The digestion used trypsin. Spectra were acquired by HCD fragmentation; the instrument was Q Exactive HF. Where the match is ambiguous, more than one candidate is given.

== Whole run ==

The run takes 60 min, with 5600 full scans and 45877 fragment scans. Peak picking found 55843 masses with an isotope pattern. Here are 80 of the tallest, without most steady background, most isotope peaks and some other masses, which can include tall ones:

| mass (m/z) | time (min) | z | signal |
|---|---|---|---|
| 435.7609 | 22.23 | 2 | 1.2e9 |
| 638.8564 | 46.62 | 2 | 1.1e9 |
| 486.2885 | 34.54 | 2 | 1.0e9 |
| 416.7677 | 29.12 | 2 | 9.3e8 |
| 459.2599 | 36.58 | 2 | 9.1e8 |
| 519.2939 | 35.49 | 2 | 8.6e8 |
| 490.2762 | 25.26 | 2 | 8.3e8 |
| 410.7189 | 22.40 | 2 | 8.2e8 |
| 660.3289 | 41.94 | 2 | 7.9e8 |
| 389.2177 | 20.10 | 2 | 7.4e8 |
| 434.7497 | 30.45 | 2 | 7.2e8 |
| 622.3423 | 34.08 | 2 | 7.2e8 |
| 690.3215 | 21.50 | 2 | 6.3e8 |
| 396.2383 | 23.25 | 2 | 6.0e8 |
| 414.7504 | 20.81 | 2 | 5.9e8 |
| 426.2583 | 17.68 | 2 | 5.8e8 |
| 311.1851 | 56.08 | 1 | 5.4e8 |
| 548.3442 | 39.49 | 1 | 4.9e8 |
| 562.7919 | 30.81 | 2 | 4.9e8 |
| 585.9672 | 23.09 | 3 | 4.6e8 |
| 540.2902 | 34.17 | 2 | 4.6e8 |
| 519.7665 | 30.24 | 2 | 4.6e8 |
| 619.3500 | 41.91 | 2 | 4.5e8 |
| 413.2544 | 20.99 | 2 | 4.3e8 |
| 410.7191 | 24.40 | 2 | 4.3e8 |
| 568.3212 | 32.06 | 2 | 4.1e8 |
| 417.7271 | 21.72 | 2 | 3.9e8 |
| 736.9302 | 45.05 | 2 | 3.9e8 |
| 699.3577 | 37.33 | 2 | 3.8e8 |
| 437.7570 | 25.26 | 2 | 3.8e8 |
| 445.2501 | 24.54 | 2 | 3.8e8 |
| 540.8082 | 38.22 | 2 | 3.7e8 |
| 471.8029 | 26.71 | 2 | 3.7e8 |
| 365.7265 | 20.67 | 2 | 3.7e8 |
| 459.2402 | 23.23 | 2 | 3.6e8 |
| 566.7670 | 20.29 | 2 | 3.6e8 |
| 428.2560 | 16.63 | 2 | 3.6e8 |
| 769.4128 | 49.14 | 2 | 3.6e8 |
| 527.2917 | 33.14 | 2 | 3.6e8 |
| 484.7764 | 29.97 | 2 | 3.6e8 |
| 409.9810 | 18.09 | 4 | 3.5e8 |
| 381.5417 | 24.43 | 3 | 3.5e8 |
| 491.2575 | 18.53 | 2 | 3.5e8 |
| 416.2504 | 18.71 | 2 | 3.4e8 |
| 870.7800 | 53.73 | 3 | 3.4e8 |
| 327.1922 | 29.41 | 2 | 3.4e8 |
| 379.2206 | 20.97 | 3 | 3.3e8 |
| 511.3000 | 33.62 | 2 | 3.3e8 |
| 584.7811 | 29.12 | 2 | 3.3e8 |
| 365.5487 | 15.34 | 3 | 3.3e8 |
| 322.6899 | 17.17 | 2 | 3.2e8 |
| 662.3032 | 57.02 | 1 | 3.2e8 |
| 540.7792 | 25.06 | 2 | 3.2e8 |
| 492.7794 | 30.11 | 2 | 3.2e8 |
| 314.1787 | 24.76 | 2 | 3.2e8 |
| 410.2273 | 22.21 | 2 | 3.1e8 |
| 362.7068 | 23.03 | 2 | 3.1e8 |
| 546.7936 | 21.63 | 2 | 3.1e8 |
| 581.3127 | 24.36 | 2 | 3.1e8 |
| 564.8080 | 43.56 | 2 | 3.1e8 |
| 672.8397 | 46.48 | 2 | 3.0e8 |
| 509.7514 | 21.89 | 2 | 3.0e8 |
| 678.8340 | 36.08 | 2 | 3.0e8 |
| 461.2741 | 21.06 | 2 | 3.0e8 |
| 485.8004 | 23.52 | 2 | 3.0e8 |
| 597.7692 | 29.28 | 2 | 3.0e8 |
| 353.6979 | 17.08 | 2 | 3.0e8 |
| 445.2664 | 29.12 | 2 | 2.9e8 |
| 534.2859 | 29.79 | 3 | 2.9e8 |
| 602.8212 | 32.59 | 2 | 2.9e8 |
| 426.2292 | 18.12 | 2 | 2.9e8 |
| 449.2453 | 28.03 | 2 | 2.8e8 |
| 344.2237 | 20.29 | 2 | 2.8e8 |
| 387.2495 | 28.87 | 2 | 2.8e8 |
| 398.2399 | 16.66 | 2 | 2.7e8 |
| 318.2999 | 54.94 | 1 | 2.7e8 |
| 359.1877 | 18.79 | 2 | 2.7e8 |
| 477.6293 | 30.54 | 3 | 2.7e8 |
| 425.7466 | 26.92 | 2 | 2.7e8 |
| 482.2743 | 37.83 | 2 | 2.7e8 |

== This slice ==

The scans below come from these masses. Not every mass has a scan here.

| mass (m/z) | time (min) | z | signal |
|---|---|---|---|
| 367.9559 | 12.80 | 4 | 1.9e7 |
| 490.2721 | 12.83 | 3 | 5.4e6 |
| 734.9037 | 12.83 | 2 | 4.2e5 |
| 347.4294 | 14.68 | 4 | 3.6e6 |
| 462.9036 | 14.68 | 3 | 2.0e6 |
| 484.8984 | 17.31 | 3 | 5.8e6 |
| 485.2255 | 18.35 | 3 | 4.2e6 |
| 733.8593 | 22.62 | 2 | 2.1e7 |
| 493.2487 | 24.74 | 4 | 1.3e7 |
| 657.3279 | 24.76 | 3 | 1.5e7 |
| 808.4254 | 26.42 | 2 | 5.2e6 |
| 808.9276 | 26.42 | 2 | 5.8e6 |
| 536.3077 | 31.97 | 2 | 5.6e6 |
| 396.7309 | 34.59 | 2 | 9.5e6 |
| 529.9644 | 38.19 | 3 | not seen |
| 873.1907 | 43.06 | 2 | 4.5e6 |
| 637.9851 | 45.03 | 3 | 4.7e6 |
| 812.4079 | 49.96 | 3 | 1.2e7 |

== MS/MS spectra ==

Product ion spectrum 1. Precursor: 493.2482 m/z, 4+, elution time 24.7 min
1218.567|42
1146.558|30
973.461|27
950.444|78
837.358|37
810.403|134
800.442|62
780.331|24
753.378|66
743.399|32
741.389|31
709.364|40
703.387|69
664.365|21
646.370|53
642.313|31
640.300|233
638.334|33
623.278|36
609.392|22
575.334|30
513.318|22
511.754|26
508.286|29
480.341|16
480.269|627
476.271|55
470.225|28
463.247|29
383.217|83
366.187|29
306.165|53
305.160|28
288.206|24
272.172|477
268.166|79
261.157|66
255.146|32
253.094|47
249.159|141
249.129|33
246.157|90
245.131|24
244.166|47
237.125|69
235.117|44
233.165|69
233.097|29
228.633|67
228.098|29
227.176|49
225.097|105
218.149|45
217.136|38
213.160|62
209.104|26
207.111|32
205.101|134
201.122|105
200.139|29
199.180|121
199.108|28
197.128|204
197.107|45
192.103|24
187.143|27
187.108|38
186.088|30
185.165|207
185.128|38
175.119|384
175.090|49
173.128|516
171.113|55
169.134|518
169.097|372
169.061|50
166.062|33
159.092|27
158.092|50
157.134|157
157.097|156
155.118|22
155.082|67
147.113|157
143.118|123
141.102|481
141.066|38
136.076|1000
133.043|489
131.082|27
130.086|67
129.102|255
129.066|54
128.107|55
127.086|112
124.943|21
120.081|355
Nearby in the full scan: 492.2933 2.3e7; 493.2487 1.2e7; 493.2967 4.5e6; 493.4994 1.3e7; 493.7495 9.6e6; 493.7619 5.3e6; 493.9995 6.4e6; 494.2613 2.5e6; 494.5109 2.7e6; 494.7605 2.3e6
Assigned peaks: {"y1": 175.119, "y2": 246.157, "y3": 383.217, "y4": 480.269, "y5": 640.300, "y6": 753.378, "y7": 810.403, "y8": 973.461, "y11": 1218.567, "b2": 169.097, "b3": 268.166, "y1-NH3": 158.092, "y3-NH3": 366.187, "y4-NH3": 463.247, "y5-NH3": 623.278, "a2": 141.102, "immonium F": 120.081, "immonium C(cam)": 133.043, "immonium Y": 136.076}
Putative IDs:
  APVIFSHSSAYGIC[Carbamidomethyl]PHAR - 99%

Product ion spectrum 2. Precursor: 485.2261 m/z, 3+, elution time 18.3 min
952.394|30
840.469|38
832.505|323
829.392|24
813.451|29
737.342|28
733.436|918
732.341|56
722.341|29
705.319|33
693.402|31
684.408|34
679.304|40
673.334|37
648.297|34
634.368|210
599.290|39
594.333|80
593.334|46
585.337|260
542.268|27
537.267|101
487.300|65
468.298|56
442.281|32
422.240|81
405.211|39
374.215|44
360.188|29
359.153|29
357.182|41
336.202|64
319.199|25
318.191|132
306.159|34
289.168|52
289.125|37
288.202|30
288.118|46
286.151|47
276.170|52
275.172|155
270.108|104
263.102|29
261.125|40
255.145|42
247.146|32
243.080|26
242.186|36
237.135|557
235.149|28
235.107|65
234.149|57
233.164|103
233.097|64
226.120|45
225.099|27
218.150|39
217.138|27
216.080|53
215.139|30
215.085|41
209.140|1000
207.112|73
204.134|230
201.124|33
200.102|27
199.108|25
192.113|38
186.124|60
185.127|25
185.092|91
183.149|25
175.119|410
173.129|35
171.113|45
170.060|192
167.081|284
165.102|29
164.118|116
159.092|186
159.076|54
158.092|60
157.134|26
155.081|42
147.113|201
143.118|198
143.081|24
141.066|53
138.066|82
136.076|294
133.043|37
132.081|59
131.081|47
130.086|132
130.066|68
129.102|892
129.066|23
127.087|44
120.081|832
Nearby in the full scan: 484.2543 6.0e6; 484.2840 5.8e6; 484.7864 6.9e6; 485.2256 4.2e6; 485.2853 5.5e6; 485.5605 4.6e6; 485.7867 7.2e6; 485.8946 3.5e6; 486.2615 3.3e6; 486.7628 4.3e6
Assigned peaks: {"y1": 147.113, "y2": 204.134, "y3": 275.172, "y4": 422.240, "y5": 537.267, "y7": 722.341, "y9": 952.394, "y1-H2O": 129.102, "y1-NH3": 130.086, "y2-H2O": 186.124, "y4-NH3": 405.211, "y6-NH3": 648.297, "y7-NH3": 705.319, "b2-H2O": 243.080, "b5-H2O": 599.290, "a2": 233.097, "immonium F": 120.081}
Putative IDs:
  EMLKDN[Deamidated]GQDFAGK - 95%

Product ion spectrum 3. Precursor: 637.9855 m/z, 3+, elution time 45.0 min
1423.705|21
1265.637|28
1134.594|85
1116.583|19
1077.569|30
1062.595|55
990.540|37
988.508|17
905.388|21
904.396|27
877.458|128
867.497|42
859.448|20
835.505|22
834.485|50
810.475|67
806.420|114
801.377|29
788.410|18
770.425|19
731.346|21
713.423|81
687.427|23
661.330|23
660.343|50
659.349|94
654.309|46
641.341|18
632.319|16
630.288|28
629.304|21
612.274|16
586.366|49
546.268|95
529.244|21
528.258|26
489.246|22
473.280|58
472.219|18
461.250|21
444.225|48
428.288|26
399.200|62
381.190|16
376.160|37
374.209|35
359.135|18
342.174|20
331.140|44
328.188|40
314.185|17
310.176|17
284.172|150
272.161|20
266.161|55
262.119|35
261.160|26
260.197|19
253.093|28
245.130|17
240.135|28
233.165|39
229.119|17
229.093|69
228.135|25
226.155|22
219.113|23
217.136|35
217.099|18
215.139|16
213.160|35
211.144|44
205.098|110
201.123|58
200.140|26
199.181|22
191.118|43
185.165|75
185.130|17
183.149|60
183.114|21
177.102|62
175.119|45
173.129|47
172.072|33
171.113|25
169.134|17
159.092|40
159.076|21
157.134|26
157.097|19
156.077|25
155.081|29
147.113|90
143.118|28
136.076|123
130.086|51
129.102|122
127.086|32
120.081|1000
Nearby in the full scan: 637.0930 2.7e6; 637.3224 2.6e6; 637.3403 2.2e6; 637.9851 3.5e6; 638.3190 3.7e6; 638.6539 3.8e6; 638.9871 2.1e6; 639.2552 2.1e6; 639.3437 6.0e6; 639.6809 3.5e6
Assigned peaks: {"y1": 147.113, "y2": 284.172, "y3": 399.200, "y5": 659.349, "y6": 806.420, "y7": 877.458, "y8": 990.540, "y9": 1077.569, "y10": 1134.594, "y11": 1265.637, "y13": 1423.705, "b2": 205.098, "b3": 262.119, "b4": 376.160, "b5": 489.246, "b6": 546.268, "y1-H2O": 129.102, "y1-NH3": 130.086, "y2-H2O": 266.161, "y3-H2O": 381.190, "y5-H2O": 641.341, "y6-H2O": 788.410, "y7-H2O": 859.448, "y10-H2O": 1116.583, "b4-NH3": 359.135, "b5-NH3": 472.219, "b6-H2O": 528.258, "b6-NH3": 529.244, "b7-H2O": 629.304, "b7-NH3": 630.288, "b10-H2O": 904.396, "b10-NH3": 905.388, "a2": 177.102, "a5": 461.250, "internal LG-CO": 143.118, "internal LA-CO": 157.134, "internal GT": 159.076, "internal LG": 171.113, "internal GN": 172.072, "internal SL-CO": 173.129, "internal SL-H2O": 183.114, "internal LA": 185.130, "internal AF-CO": 191.118, "internal NL-CO": 200.140, "internal SL": 201.123, "internal AF": 219.113, "internal NL": 228.135, "internal GGN": 229.093, "internal FL-CO": 233.165, "internal DH": 253.093, "internal FL": 261.160, "internal LGT": 272.161, "immonium F": 120.081}
Putative IDs:
  FGGNLGTMGSLAFLFDHK - 99%

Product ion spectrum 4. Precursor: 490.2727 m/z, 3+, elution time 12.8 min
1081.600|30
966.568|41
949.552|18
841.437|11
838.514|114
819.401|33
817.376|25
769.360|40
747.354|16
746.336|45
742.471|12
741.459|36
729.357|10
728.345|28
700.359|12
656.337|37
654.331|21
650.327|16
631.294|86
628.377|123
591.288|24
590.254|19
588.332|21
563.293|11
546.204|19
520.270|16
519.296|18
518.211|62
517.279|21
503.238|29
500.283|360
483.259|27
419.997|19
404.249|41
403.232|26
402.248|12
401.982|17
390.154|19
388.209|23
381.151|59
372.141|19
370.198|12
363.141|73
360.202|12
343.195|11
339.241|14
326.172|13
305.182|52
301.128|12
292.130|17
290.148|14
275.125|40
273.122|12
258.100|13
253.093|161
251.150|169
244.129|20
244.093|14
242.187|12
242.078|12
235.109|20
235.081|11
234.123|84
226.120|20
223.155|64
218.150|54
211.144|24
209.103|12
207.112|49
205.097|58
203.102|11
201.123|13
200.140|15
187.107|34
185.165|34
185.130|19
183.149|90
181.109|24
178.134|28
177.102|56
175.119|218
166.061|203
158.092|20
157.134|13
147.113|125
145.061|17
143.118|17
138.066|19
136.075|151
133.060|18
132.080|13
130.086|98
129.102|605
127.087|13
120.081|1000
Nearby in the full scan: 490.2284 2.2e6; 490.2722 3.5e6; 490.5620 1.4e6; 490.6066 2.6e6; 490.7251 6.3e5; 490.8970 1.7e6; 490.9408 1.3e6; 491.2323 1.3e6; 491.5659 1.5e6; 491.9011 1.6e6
Assigned peaks: {"y1": 175.119, "y2": 290.148, "y3": 403.232, "y4": 500.283, "y5": 628.377, "y6": 741.459, "y7": 838.514, "y8": 966.568, "y9": 1081.600, "b2": 251.150, "b3": 388.209, "b4": 503.238, "b5": 631.294, "b6": 728.345, "b7": 841.437, "y1-NH3": 158.092, "y2-NH3": 273.122, "y4-NH3": 483.259, "y8-NH3": 949.552, "b3-H2O": 370.198, "a2": 223.155, "internal PLD": 326.172, "internal PIK": 339.241, "internal HDQ": 381.151, "internal HHD": 390.154, "internal HHDQ": 518.211}
Putative IDs:
  IHHDQPIKPLDR - 99%
Probably mixed in: FGSDDKYHDVSAK (3+), giving y1 147.113, b2 205.097, y2 218.150, b3 292.130, y3 305.182, y4 404.249, y6 656.337, y7 819.401

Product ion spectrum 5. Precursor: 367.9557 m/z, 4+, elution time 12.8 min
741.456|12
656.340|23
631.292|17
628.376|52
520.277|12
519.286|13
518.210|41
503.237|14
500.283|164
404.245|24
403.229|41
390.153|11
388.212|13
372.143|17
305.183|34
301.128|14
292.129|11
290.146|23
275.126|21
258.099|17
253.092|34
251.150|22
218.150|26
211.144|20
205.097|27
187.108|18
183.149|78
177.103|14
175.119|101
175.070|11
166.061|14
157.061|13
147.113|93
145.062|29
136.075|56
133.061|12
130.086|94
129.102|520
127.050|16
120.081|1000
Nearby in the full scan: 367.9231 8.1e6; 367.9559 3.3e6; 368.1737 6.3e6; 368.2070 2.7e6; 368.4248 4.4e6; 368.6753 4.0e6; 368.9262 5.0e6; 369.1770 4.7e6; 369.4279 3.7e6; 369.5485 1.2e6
The same neutral mass as scan 4, at another charge and at about the same time. The peaks in common include that scan's b4, b5, y1, y2, y3, y4, y5 and y6.
Assigned peaks: {"y1": 175.119, "y2": 290.146, "y3": 403.229, "y4": 500.283, "y5": 628.376, "y6": 741.456, "b2": 251.150, "b3": 388.212, "b4": 503.237, "b5": 631.292}
Putative IDs:
  IHHDQPIKPLDR - 99%

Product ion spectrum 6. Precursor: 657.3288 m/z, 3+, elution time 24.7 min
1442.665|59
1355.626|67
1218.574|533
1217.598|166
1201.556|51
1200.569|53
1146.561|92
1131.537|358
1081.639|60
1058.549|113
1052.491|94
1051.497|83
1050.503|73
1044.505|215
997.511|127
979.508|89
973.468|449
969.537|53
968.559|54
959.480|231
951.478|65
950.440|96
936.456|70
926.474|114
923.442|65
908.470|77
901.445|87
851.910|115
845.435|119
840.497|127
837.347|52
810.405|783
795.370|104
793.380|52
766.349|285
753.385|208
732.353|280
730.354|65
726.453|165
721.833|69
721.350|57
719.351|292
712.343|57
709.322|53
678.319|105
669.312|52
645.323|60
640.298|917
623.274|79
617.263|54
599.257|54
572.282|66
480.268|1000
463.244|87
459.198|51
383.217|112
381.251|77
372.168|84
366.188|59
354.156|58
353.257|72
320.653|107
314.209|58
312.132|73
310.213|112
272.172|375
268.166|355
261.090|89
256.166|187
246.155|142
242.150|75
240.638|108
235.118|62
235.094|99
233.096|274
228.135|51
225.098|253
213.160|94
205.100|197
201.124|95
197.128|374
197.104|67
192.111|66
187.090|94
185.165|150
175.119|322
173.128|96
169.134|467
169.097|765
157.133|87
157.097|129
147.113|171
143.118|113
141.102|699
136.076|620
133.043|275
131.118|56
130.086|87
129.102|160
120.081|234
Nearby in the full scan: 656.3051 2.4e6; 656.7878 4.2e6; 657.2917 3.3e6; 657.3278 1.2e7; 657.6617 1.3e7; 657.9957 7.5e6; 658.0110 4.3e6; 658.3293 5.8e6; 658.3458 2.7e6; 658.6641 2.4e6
Same neutral mass as scan 1, in a different charge state and at about the same time. Shared peaks include that scan's y2, y3, y4, y5, y6, y7, y8 and y11.
Assigned peaks: {"y1": 175.119, "y2": 246.155, "y3": 383.217, "y3++": 192.111, "y4": 480.268, "y4++": 240.638, "y5": 640.298, "y5++": 320.653, "y6": 753.385, "y7": 810.405, "y8": 973.468, "y9": 1044.505, "y10": 1131.537, "y11": 1218.574, "y12": 1355.626, "y12++": 678.319, "y13": 1442.665, "y13++": 721.833, "y14++": 795.370, "y15++": 851.910, "y16++": 901.445, "b2": 169.097, "b3": 268.166, "b4": 381.251, "b9": 926.474, "b10": 997.511, "b12": 1217.598, "y3-NH3": 366.188, "y4-NH3": 463.244, "y5-NH3": 623.274, "y7-NH3": 793.380, "y11-H2O": 1200.569, "y12-H2O++": 669.312, "b9-H2O": 908.470, "b10-H2O": 979.508, "a2": 141.102, "a4": 353.257, "internal PV-CO": 169.134, "internal VI-CO": 185.165, "internal SH-CO": 197.104, "internal PV": 197.128, "internal VI": 213.160, "internal SH": 225.098, "internal PH": 235.118, "internal PVI": 310.213, "internal SHS": 312.132, "internal FSH-H2O": 354.156, "internal FSH": 372.168, "internal FSHS": 459.198, "immonium F": 120.081, "immonium C(cam)": 133.043, "immonium Y": 136.076}
Putative IDs:
  APVIFSHSSAYGIC[Carbamidomethyl]PHAR - 99%

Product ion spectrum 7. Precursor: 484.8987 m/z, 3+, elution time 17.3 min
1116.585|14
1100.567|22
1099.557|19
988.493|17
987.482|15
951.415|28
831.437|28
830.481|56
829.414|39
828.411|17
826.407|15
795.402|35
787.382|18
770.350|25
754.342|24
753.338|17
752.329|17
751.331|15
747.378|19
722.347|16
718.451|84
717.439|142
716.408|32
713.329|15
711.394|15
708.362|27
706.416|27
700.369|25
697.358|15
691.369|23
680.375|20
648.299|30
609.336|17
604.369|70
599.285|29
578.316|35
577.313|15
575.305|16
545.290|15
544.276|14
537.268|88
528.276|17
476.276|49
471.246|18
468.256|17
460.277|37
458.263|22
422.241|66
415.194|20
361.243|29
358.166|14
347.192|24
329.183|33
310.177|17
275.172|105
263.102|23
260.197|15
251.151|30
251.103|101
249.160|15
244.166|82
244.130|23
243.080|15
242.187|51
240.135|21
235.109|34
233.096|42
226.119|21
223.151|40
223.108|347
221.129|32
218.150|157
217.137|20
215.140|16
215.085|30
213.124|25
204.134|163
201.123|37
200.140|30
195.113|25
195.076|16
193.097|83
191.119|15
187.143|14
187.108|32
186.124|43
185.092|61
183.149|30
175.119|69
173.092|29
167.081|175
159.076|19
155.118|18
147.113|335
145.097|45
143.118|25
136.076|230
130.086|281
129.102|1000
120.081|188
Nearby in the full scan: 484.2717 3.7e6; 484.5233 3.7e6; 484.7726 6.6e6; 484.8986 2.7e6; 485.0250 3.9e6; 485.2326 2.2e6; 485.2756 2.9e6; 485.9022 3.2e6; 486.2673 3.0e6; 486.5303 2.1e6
Against scan 2, this peptide measures about 0.98 Da lighter. Shared peaks include that scan's y1, y2, y3, y4, y5 and y7. Moved by the same mass: that scan's y9 to 951.415.
Assigned peaks: {"y1": 147.113, "y2": 204.134, "y3": 275.172, "y4": 422.241, "y5": 537.268, "y7": 722.347, "y9": 951.415, "y1-H2O": 129.102, "y1-NH3": 130.086, "y2-H2O": 186.124, "y2-NH3": 187.108, "y6-NH3": 648.299, "b2-H2O": 243.080, "b5-H2O": 599.285, "b6-H2O": 713.329, "b7-H2O": 770.350, "a2": 233.096, "internal KDNG": 415.194, "immonium F": 120.081}
Putative IDs:
  EMLKDNGQDFAGK - 99%

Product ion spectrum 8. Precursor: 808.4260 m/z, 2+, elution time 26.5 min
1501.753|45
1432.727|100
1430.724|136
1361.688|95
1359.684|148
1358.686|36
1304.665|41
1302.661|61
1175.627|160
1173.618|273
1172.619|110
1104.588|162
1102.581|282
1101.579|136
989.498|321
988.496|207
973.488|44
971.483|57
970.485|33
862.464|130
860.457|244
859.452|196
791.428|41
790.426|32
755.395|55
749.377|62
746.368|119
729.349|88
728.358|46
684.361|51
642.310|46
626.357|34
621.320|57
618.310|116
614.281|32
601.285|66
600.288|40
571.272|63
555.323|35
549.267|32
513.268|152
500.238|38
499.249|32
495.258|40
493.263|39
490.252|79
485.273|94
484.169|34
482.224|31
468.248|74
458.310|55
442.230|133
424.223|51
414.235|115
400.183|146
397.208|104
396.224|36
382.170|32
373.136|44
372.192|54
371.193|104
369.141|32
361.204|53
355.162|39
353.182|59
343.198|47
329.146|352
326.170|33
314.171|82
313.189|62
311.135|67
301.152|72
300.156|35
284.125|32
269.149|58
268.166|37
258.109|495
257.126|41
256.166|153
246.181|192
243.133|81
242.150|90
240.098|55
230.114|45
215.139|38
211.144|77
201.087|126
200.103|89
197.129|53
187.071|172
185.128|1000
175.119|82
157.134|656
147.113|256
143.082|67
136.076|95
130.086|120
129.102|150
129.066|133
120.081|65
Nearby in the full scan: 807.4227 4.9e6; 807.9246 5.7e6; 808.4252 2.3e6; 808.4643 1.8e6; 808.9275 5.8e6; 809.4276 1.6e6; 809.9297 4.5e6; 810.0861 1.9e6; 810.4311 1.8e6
Assigned peaks: {"y1": 147.113, "y2": 246.181, "y4": 490.252, "y5": 618.310, "y6": 746.368, "y7": 859.452, "y8": 988.496, "y9": 1101.579, "y10": 1172.619, "y12": 1358.686, "b2": 185.128, "b3": 256.166, "b4": 313.189, "b5": 442.230, "b6": 513.268, "b7": 626.357, "b8": 755.395, "y1-H2O": 129.102, "y1-NH3": 130.086, "y3-H2O": 343.198, "y5-NH3": 601.285, "y6-H2O": 728.358, "y6-NH3": 729.349, "y8-H2O": 970.485, "b5-H2O": 424.223, "b6-H2O": 495.258, "a2": 157.134, "a5": 414.235, "a6": 485.273, "internal AAG": 200.103, "internal AGE-H2O": 240.098, "internal AGE": 258.109, "internal EAL": 314.171, "internal AAGE": 329.146, "internal ELQ-H2O": 353.182, "internal ELQ": 371.193, "internal QED": 373.136, "internal ELQQ": 499.249, "y7 13C": 860.457, "y8-H2O 13C": 971.483, "y8 13C": 989.498, "y9 13C": 1102.581, "y10 13C": 1173.618, "y12 13C": 1359.684}
Putative IDs:
  IAAGEALELQQEDVK at M+2 - 99%

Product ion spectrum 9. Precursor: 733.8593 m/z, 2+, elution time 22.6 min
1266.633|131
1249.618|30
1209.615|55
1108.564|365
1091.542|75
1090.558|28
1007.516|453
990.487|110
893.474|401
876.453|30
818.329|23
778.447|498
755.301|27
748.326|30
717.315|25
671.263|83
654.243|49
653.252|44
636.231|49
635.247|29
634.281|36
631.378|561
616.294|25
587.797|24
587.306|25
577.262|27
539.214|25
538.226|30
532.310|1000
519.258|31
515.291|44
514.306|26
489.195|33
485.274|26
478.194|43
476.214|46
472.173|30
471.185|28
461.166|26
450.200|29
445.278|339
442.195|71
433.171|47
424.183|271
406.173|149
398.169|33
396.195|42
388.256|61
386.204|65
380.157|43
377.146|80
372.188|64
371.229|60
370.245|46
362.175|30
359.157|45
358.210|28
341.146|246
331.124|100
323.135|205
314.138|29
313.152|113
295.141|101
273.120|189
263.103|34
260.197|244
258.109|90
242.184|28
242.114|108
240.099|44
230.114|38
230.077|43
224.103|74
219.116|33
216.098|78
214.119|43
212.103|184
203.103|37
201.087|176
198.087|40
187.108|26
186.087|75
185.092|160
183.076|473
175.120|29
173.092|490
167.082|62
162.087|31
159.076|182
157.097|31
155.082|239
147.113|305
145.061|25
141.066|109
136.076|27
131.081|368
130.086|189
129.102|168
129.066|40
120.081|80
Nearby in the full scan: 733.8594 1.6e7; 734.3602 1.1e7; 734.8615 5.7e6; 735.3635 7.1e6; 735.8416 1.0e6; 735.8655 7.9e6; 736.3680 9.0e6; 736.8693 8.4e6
Assigned peaks: {"y1": 147.113, "y2": 260.197, "y3": 388.256, "y4": 445.278, "y5": 532.310, "y6": 631.378, "y7": 778.447, "y8": 893.474, "y9": 1007.516, "y10": 1108.564, "y11": 1209.615, "y12": 1266.633, "b2": 201.087, "b3": 258.109, "b4": 359.157, "y1-H2O": 129.102, "y1-NH3": 130.086, "y3-H2O": 370.245, "y3-NH3": 371.229, "y8-NH3": 876.453, "y9-NH3": 990.487, "y10-H2O": 1090.558, "y10-NH3": 1091.542, "y12-NH3": 1249.618, "b2-H2O": 183.076, "b3-H2O": 240.099, "b4-H2O": 341.146, "b5-H2O": 442.195, "b7-H2O": 671.263, "b8-H2O": 818.329, "a2": 173.092, "a3": 230.114, "internal AG": 129.066, "internal GT-CO": 131.081, "internal GT-H2O": 141.066, "internal SG": 145.061, "internal GT": 159.076, "internal TT-H2O": 185.092, "internal GQ": 186.087, "internal VS": 187.108, "internal TN-H2O": 198.087, "internal TT": 203.103, "internal TN": 216.098, "internal ND": 230.077, "internal DF": 263.103, "internal SGQ": 273.120, "internal TND": 331.124, "internal DFV": 362.175, "internal VSGQ": 372.188, "internal NDF": 377.146, "internal SGQI": 386.204, "internal NDFV": 476.214, "internal TNDF": 478.194, "immonium F": 120.081}
Putative IDs:
  EAGTTNDFVSGQIK - 99%

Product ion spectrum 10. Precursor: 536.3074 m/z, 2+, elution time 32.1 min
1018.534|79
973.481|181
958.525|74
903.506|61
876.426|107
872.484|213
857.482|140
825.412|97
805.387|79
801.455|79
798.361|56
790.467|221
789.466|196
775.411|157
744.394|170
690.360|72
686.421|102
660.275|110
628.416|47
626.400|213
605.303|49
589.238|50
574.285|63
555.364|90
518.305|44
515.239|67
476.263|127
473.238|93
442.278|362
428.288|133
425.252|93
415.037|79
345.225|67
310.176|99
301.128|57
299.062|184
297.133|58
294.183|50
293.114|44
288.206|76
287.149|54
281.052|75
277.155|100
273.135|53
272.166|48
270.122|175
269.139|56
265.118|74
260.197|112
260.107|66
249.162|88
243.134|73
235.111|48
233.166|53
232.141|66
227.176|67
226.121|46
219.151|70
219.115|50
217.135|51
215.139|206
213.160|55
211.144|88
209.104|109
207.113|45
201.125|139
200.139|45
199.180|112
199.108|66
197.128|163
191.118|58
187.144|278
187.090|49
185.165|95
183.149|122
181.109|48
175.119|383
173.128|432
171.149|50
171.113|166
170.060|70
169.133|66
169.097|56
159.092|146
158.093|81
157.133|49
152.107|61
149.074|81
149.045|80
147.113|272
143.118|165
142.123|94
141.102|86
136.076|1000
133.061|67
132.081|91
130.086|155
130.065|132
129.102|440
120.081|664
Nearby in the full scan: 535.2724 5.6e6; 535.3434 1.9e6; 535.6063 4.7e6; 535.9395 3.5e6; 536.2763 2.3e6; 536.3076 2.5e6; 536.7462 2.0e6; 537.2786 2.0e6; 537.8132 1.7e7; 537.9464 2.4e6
Assigned peaks: {"y1": 147.113, "y2": 310.176, "y3": 473.238, "y4": 574.285, "y6": 744.394, "y7": 857.482, "y8": 958.525, "b2": 215.139, "y1-H2O": 129.102, "y1-NH3": 130.086, "b2-H2O": 197.128, "a2": 187.144, "immonium Y": 136.076}
Putative IDs:
  LTIGLTYYK - 99%
Probably mixed in: QWYEAHYALPLGR (3+), giving y1 175.119, y2 232.141, y3 345.225, y4 442.278, y5 555.364, y6 626.400, y7 789.466

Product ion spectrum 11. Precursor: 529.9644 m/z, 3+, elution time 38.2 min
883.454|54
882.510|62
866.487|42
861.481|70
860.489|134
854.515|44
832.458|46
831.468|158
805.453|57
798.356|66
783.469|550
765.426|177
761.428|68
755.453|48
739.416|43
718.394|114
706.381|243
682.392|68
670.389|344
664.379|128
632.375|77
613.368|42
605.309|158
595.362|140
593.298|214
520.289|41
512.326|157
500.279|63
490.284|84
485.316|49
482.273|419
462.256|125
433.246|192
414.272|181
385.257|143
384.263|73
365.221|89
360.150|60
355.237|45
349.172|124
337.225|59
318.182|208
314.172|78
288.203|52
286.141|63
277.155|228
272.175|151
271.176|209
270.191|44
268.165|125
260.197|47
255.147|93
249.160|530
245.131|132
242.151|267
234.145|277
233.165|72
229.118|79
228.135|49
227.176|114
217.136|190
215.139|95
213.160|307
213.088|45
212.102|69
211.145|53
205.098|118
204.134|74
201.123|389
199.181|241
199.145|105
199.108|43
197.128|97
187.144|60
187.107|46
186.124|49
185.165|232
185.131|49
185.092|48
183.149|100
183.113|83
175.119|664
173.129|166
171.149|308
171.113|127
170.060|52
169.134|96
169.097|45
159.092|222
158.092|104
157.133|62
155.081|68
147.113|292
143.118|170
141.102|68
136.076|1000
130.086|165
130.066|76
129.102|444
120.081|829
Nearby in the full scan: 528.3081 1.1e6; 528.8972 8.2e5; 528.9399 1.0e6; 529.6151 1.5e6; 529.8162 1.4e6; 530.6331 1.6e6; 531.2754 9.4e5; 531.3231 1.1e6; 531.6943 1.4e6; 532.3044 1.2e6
Assigned peaks: {"y1": 147.113, "y2": 234.145, "y3": 349.172, "y4": 462.256, "y5": 593.298, "y6": 706.381, "y7": 805.453, "b2": 270.191, "b4": 482.273, "b5": 595.362, "b6": 682.392, "b8": 882.510, "y1-H2O": 129.102, "y1-NH3": 130.086, "b3-H2O++": 175.119, "b6-H2O": 664.379, "b7-H2O": 765.426, "b8-NH3++": 433.246, "a8": 854.515}
Putative IDs:
  RLPDLSTVIMLDSK - 99%

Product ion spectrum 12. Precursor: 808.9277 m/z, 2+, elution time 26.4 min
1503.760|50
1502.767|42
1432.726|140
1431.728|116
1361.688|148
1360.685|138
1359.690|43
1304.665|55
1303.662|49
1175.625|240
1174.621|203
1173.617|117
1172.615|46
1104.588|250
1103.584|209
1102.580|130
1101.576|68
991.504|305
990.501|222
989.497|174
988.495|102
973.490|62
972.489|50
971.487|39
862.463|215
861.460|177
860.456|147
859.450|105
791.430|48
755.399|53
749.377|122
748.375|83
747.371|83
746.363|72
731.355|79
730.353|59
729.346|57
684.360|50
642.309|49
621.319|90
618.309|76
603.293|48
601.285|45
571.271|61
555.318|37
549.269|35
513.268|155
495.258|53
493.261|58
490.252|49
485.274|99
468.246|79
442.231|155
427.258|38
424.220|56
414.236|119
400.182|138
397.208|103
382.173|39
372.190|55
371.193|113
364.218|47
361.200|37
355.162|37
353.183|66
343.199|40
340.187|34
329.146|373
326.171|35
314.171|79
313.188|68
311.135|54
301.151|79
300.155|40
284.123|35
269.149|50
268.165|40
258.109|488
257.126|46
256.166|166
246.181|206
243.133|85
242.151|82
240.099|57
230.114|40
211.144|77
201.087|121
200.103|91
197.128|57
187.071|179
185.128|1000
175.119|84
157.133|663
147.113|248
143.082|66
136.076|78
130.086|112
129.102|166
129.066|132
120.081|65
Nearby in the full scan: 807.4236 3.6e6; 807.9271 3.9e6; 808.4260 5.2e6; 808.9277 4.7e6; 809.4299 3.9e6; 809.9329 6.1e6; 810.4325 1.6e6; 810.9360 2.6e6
Assigned peaks: {"y1": 147.113, "y2": 246.181, "y4": 490.252, "y5": 618.309, "y6": 746.363, "y7": 859.450, "y8": 988.495, "y9": 1101.576, "y10": 1172.615, "b2": 185.128, "b3": 256.166, "b4": 313.188, "b5": 442.231, "b6": 513.268, "b8": 755.399, "y1-H2O": 129.102, "y1-NH3": 130.086, "y3-H2O": 343.199, "y5-NH3": 601.285, "y6-NH3": 729.346, "b5-H2O": 424.220, "b6-H2O": 495.258, "a2": 157.133, "a5": 414.236, "a6": 485.274, "internal AAG": 200.103, "internal AGE-H2O": 240.099, "internal AGE": 258.109, "internal EAL": 314.171, "internal AAGE": 329.146, "internal ELQ-H2O": 353.183, "internal ELQ": 371.193, "internal ALEL": 427.258, "y6-NH3 13C": 730.353, "y6-NH3 13C2": 731.355, "y6 13C": 747.371, "y6 13C2": 748.375, "y6 13C3": 749.377, "y7 13C": 860.456, "y7 13C2": 861.460, "y7 13C3": 862.463, "y8 13C": 989.497, "y8 13C2": 990.501, "y8 13C3": 991.504, "y9 13C": 1102.580, "y9 13C2": 1103.584, "y9 13C3": 1104.588, "y10 13C": 1173.617, "y10 13C2": 1174.621, "y10 13C3": 1175.625}
Putative IDs:
  IAAGEALELQQEDVK at M+3 - 99%

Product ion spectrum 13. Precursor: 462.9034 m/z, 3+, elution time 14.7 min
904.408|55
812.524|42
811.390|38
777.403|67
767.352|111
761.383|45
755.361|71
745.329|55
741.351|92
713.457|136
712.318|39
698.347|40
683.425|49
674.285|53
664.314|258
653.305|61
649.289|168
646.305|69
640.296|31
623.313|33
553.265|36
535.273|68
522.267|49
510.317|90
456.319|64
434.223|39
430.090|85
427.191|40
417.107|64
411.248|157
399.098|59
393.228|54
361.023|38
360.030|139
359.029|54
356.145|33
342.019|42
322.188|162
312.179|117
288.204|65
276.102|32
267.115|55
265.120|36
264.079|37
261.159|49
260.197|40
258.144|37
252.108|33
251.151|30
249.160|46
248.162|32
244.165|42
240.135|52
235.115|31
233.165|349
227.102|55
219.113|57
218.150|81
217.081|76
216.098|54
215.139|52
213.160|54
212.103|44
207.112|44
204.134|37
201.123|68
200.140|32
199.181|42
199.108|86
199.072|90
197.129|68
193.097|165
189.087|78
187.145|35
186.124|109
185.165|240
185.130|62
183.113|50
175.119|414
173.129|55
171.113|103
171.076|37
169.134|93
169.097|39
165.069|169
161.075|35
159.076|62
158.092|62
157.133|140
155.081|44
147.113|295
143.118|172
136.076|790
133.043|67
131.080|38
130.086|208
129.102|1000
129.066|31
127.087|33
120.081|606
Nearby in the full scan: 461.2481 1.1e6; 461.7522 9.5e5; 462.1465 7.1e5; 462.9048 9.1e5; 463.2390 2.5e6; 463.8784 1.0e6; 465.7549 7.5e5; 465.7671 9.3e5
Assigned peaks: {"y1": 175.119, "y2": 322.188, "y3": 393.228, "y4": 522.267, "y5": 653.305, "y6": 767.352, "y7": 904.408, "b2": 159.076, "y1-NH3": 158.092, "a2": 131.080, "immonium F": 120.081}
Putative IDs:
  TGKPVHNMEAFR - 99%

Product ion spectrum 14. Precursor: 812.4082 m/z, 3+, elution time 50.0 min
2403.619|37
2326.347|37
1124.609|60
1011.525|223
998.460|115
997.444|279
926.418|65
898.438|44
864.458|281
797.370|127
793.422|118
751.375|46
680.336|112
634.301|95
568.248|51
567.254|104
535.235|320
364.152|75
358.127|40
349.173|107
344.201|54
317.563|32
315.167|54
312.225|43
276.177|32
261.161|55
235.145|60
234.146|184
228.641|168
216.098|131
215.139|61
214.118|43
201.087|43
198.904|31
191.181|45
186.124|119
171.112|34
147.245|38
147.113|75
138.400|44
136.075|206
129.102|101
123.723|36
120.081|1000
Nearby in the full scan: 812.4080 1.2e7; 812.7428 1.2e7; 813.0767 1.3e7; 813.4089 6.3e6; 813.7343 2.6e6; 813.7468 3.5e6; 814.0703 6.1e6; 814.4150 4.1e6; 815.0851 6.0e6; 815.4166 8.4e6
Assigned peaks: {"y1": 147.113, "y2": 234.146, "y3": 349.173, "y5": 535.235, "y6": 634.301, "y7": 797.370, "y8": 926.418, "y9": 997.444, "b3": 315.167, "b5": 567.254, "b6": 680.336, "b7": 793.422, "b8": 864.458, "b9": 1011.525, "b10": 1124.609, "y1-H2O": 129.102, "internal VA": 171.112, "internal NV-CO": 186.124, "internal AE": 201.087, "internal NV": 214.118, "internal LT": 215.139, "internal TN": 216.098, "internal FL": 261.161, "internal AEY": 364.152, "immonium F": 120.081, "immonium Y": 136.075}
Putative IDs:
  VTNHDIIAFLTNVAEYVGEDSK - 98%

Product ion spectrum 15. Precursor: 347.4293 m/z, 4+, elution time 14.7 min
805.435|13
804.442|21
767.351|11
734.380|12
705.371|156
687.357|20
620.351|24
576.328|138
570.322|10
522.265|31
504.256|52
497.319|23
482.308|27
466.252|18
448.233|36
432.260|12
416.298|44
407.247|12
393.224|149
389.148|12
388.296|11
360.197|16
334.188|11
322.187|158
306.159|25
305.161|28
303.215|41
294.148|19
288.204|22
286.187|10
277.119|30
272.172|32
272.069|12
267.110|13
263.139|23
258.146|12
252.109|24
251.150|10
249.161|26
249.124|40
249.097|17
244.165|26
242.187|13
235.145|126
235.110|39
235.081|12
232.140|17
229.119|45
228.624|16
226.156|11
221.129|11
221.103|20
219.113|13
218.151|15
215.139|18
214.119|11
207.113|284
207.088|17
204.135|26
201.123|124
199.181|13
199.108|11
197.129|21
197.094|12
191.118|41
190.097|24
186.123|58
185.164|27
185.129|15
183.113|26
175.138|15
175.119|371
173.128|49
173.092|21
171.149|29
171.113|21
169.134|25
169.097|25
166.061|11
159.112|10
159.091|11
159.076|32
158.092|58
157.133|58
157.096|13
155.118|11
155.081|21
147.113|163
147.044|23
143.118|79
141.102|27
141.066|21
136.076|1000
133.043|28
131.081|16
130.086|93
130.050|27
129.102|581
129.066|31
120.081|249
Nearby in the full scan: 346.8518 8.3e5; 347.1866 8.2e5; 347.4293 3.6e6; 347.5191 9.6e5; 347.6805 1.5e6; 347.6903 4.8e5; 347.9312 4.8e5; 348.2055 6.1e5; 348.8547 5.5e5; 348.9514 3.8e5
The same neutral mass as scan 13, at another charge and at about the same time. Recurring here: scan 13's b2, y1, y2, y3, y4 and y6.
Assigned peaks: {"y1": 175.119, "y2": 322.187, "y3": 393.224, "y4": 522.265, "y6": 767.351, "b2": 159.076, "b6": 620.351, "y1-NH3": 158.092, "y2-NH3": 305.161, "y4-H2O": 504.256, "b2-H2O": 141.066, "a2": 131.081, "internal PVH": 334.188, "internal PVHN": 448.233, "immonium F": 120.081}
Putative IDs:
  TGKPVHNMEAFR - 99%

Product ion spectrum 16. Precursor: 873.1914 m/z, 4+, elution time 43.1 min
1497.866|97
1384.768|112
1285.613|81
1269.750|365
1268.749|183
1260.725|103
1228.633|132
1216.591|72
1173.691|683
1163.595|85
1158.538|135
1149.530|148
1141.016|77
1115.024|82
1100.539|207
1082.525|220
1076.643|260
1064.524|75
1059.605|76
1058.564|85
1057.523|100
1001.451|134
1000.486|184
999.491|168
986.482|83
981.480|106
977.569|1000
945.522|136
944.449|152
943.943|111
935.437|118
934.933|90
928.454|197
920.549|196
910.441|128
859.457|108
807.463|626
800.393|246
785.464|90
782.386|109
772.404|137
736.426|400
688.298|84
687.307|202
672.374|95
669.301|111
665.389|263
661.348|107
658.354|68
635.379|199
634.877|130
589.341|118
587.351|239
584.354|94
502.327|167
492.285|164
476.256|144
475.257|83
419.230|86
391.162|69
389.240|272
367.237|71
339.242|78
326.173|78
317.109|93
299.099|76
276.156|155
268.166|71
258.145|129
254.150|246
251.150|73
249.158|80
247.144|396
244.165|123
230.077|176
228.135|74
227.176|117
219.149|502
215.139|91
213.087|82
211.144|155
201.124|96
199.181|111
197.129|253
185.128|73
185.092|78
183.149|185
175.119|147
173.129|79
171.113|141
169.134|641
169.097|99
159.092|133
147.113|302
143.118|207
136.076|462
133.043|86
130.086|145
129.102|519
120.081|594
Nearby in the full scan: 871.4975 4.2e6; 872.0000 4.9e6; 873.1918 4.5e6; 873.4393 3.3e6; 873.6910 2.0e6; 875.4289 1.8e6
Assigned peaks: {"y1": 147.113, "y2": 276.156, "y3": 389.240, "y4": 502.327, "y5": 665.389, "y6": 736.426, "y7": 807.463, "y8": 920.549, "y9": 977.569, "y10": 1076.643, "y11": 1173.691, "y11++": 587.351, "y12": 1260.725, "y21++": 1082.525, "b6": 687.307, "b7": 800.393, "b8": 928.454, "b9": 999.491, "b10": 1100.539, "b11": 1228.633, "b18++": 943.943, "b19++": 1000.486, "b21++": 1115.024, "b22++": 1158.538, "y1-H2O": 129.102, "y1-NH3": 130.086, "y2-H2O": 258.145, "y10-NH3": 1059.605, "b6-H2O": 669.301, "b7-H2O": 782.386, "b8-H2O": 910.441, "b9-H2O": 981.480, "b18-H2O++": 934.933, "b18-NH3++": 935.437, "b22-H2O++": 1149.530, "a7": 772.404, "internal GL-CO": 143.118, "internal PV-CO": 169.134, "internal GL": 171.113, "internal SP": 185.092, "internal LA": 185.128, "internal PV": 197.129, "internal IL-CO": 199.181, "internal PD": 213.087, "internal IL": 227.176, "internal LN": 228.135, "internal ND": 230.077, "internal LH": 251.150, "internal PVG": 254.150, "internal NDS-H2O": 299.099, "internal NDS": 317.109, "internal PVGL": 367.237, "internal LAAY": 419.230, "immonium C(cam)": 133.043, "immonium Y": 136.076, "b18++ 13C": 944.449}
Putative IDs:
  ESGYLHIQATKPDTAGC[Carbamidomethyl]GLNDSPVGLAAYILEK at M+1 - 99%

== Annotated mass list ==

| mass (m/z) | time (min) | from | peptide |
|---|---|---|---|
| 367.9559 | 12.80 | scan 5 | IHHDQPIKPLDR |
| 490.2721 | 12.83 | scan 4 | IHHDQPIKPLDR |
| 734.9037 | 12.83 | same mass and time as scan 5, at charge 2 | IHHDQPIKPLDR |
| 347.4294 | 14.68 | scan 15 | TGKPVHNMEAFR |
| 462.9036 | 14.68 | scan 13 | TGKPVHNMEAFR |
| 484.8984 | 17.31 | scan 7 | EMLKDNGQDFAGK |
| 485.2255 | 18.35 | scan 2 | EMLKDN[Deamidated]GQDFAGK |
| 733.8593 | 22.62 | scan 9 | EAGTTNDFVSGQIK |
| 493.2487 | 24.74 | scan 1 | APVIFSHSSAYGIC[Carbamidomethyl]PHAR |
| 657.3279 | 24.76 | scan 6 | APVIFSHSSAYGIC[Carbamidomethyl]PHAR |
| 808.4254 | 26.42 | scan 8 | IAAGEALELQQEDVK at M+2 |
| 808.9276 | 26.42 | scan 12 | IAAGEALELQQEDVK at M+3 |
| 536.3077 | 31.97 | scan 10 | LTIGLTYYK |
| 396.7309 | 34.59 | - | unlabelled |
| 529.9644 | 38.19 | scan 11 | RLPDLSTVIMLDSK |
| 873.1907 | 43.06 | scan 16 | ESGYLHIQATKPDTAGC[Carbamidomethyl]GLNDSPVGLAAYILEK at M+1 |
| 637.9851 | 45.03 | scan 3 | FGGNLGTMGSLAFLFDHK |
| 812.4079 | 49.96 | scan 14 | VTNHDIIAFLTNVAEYVGEDSK |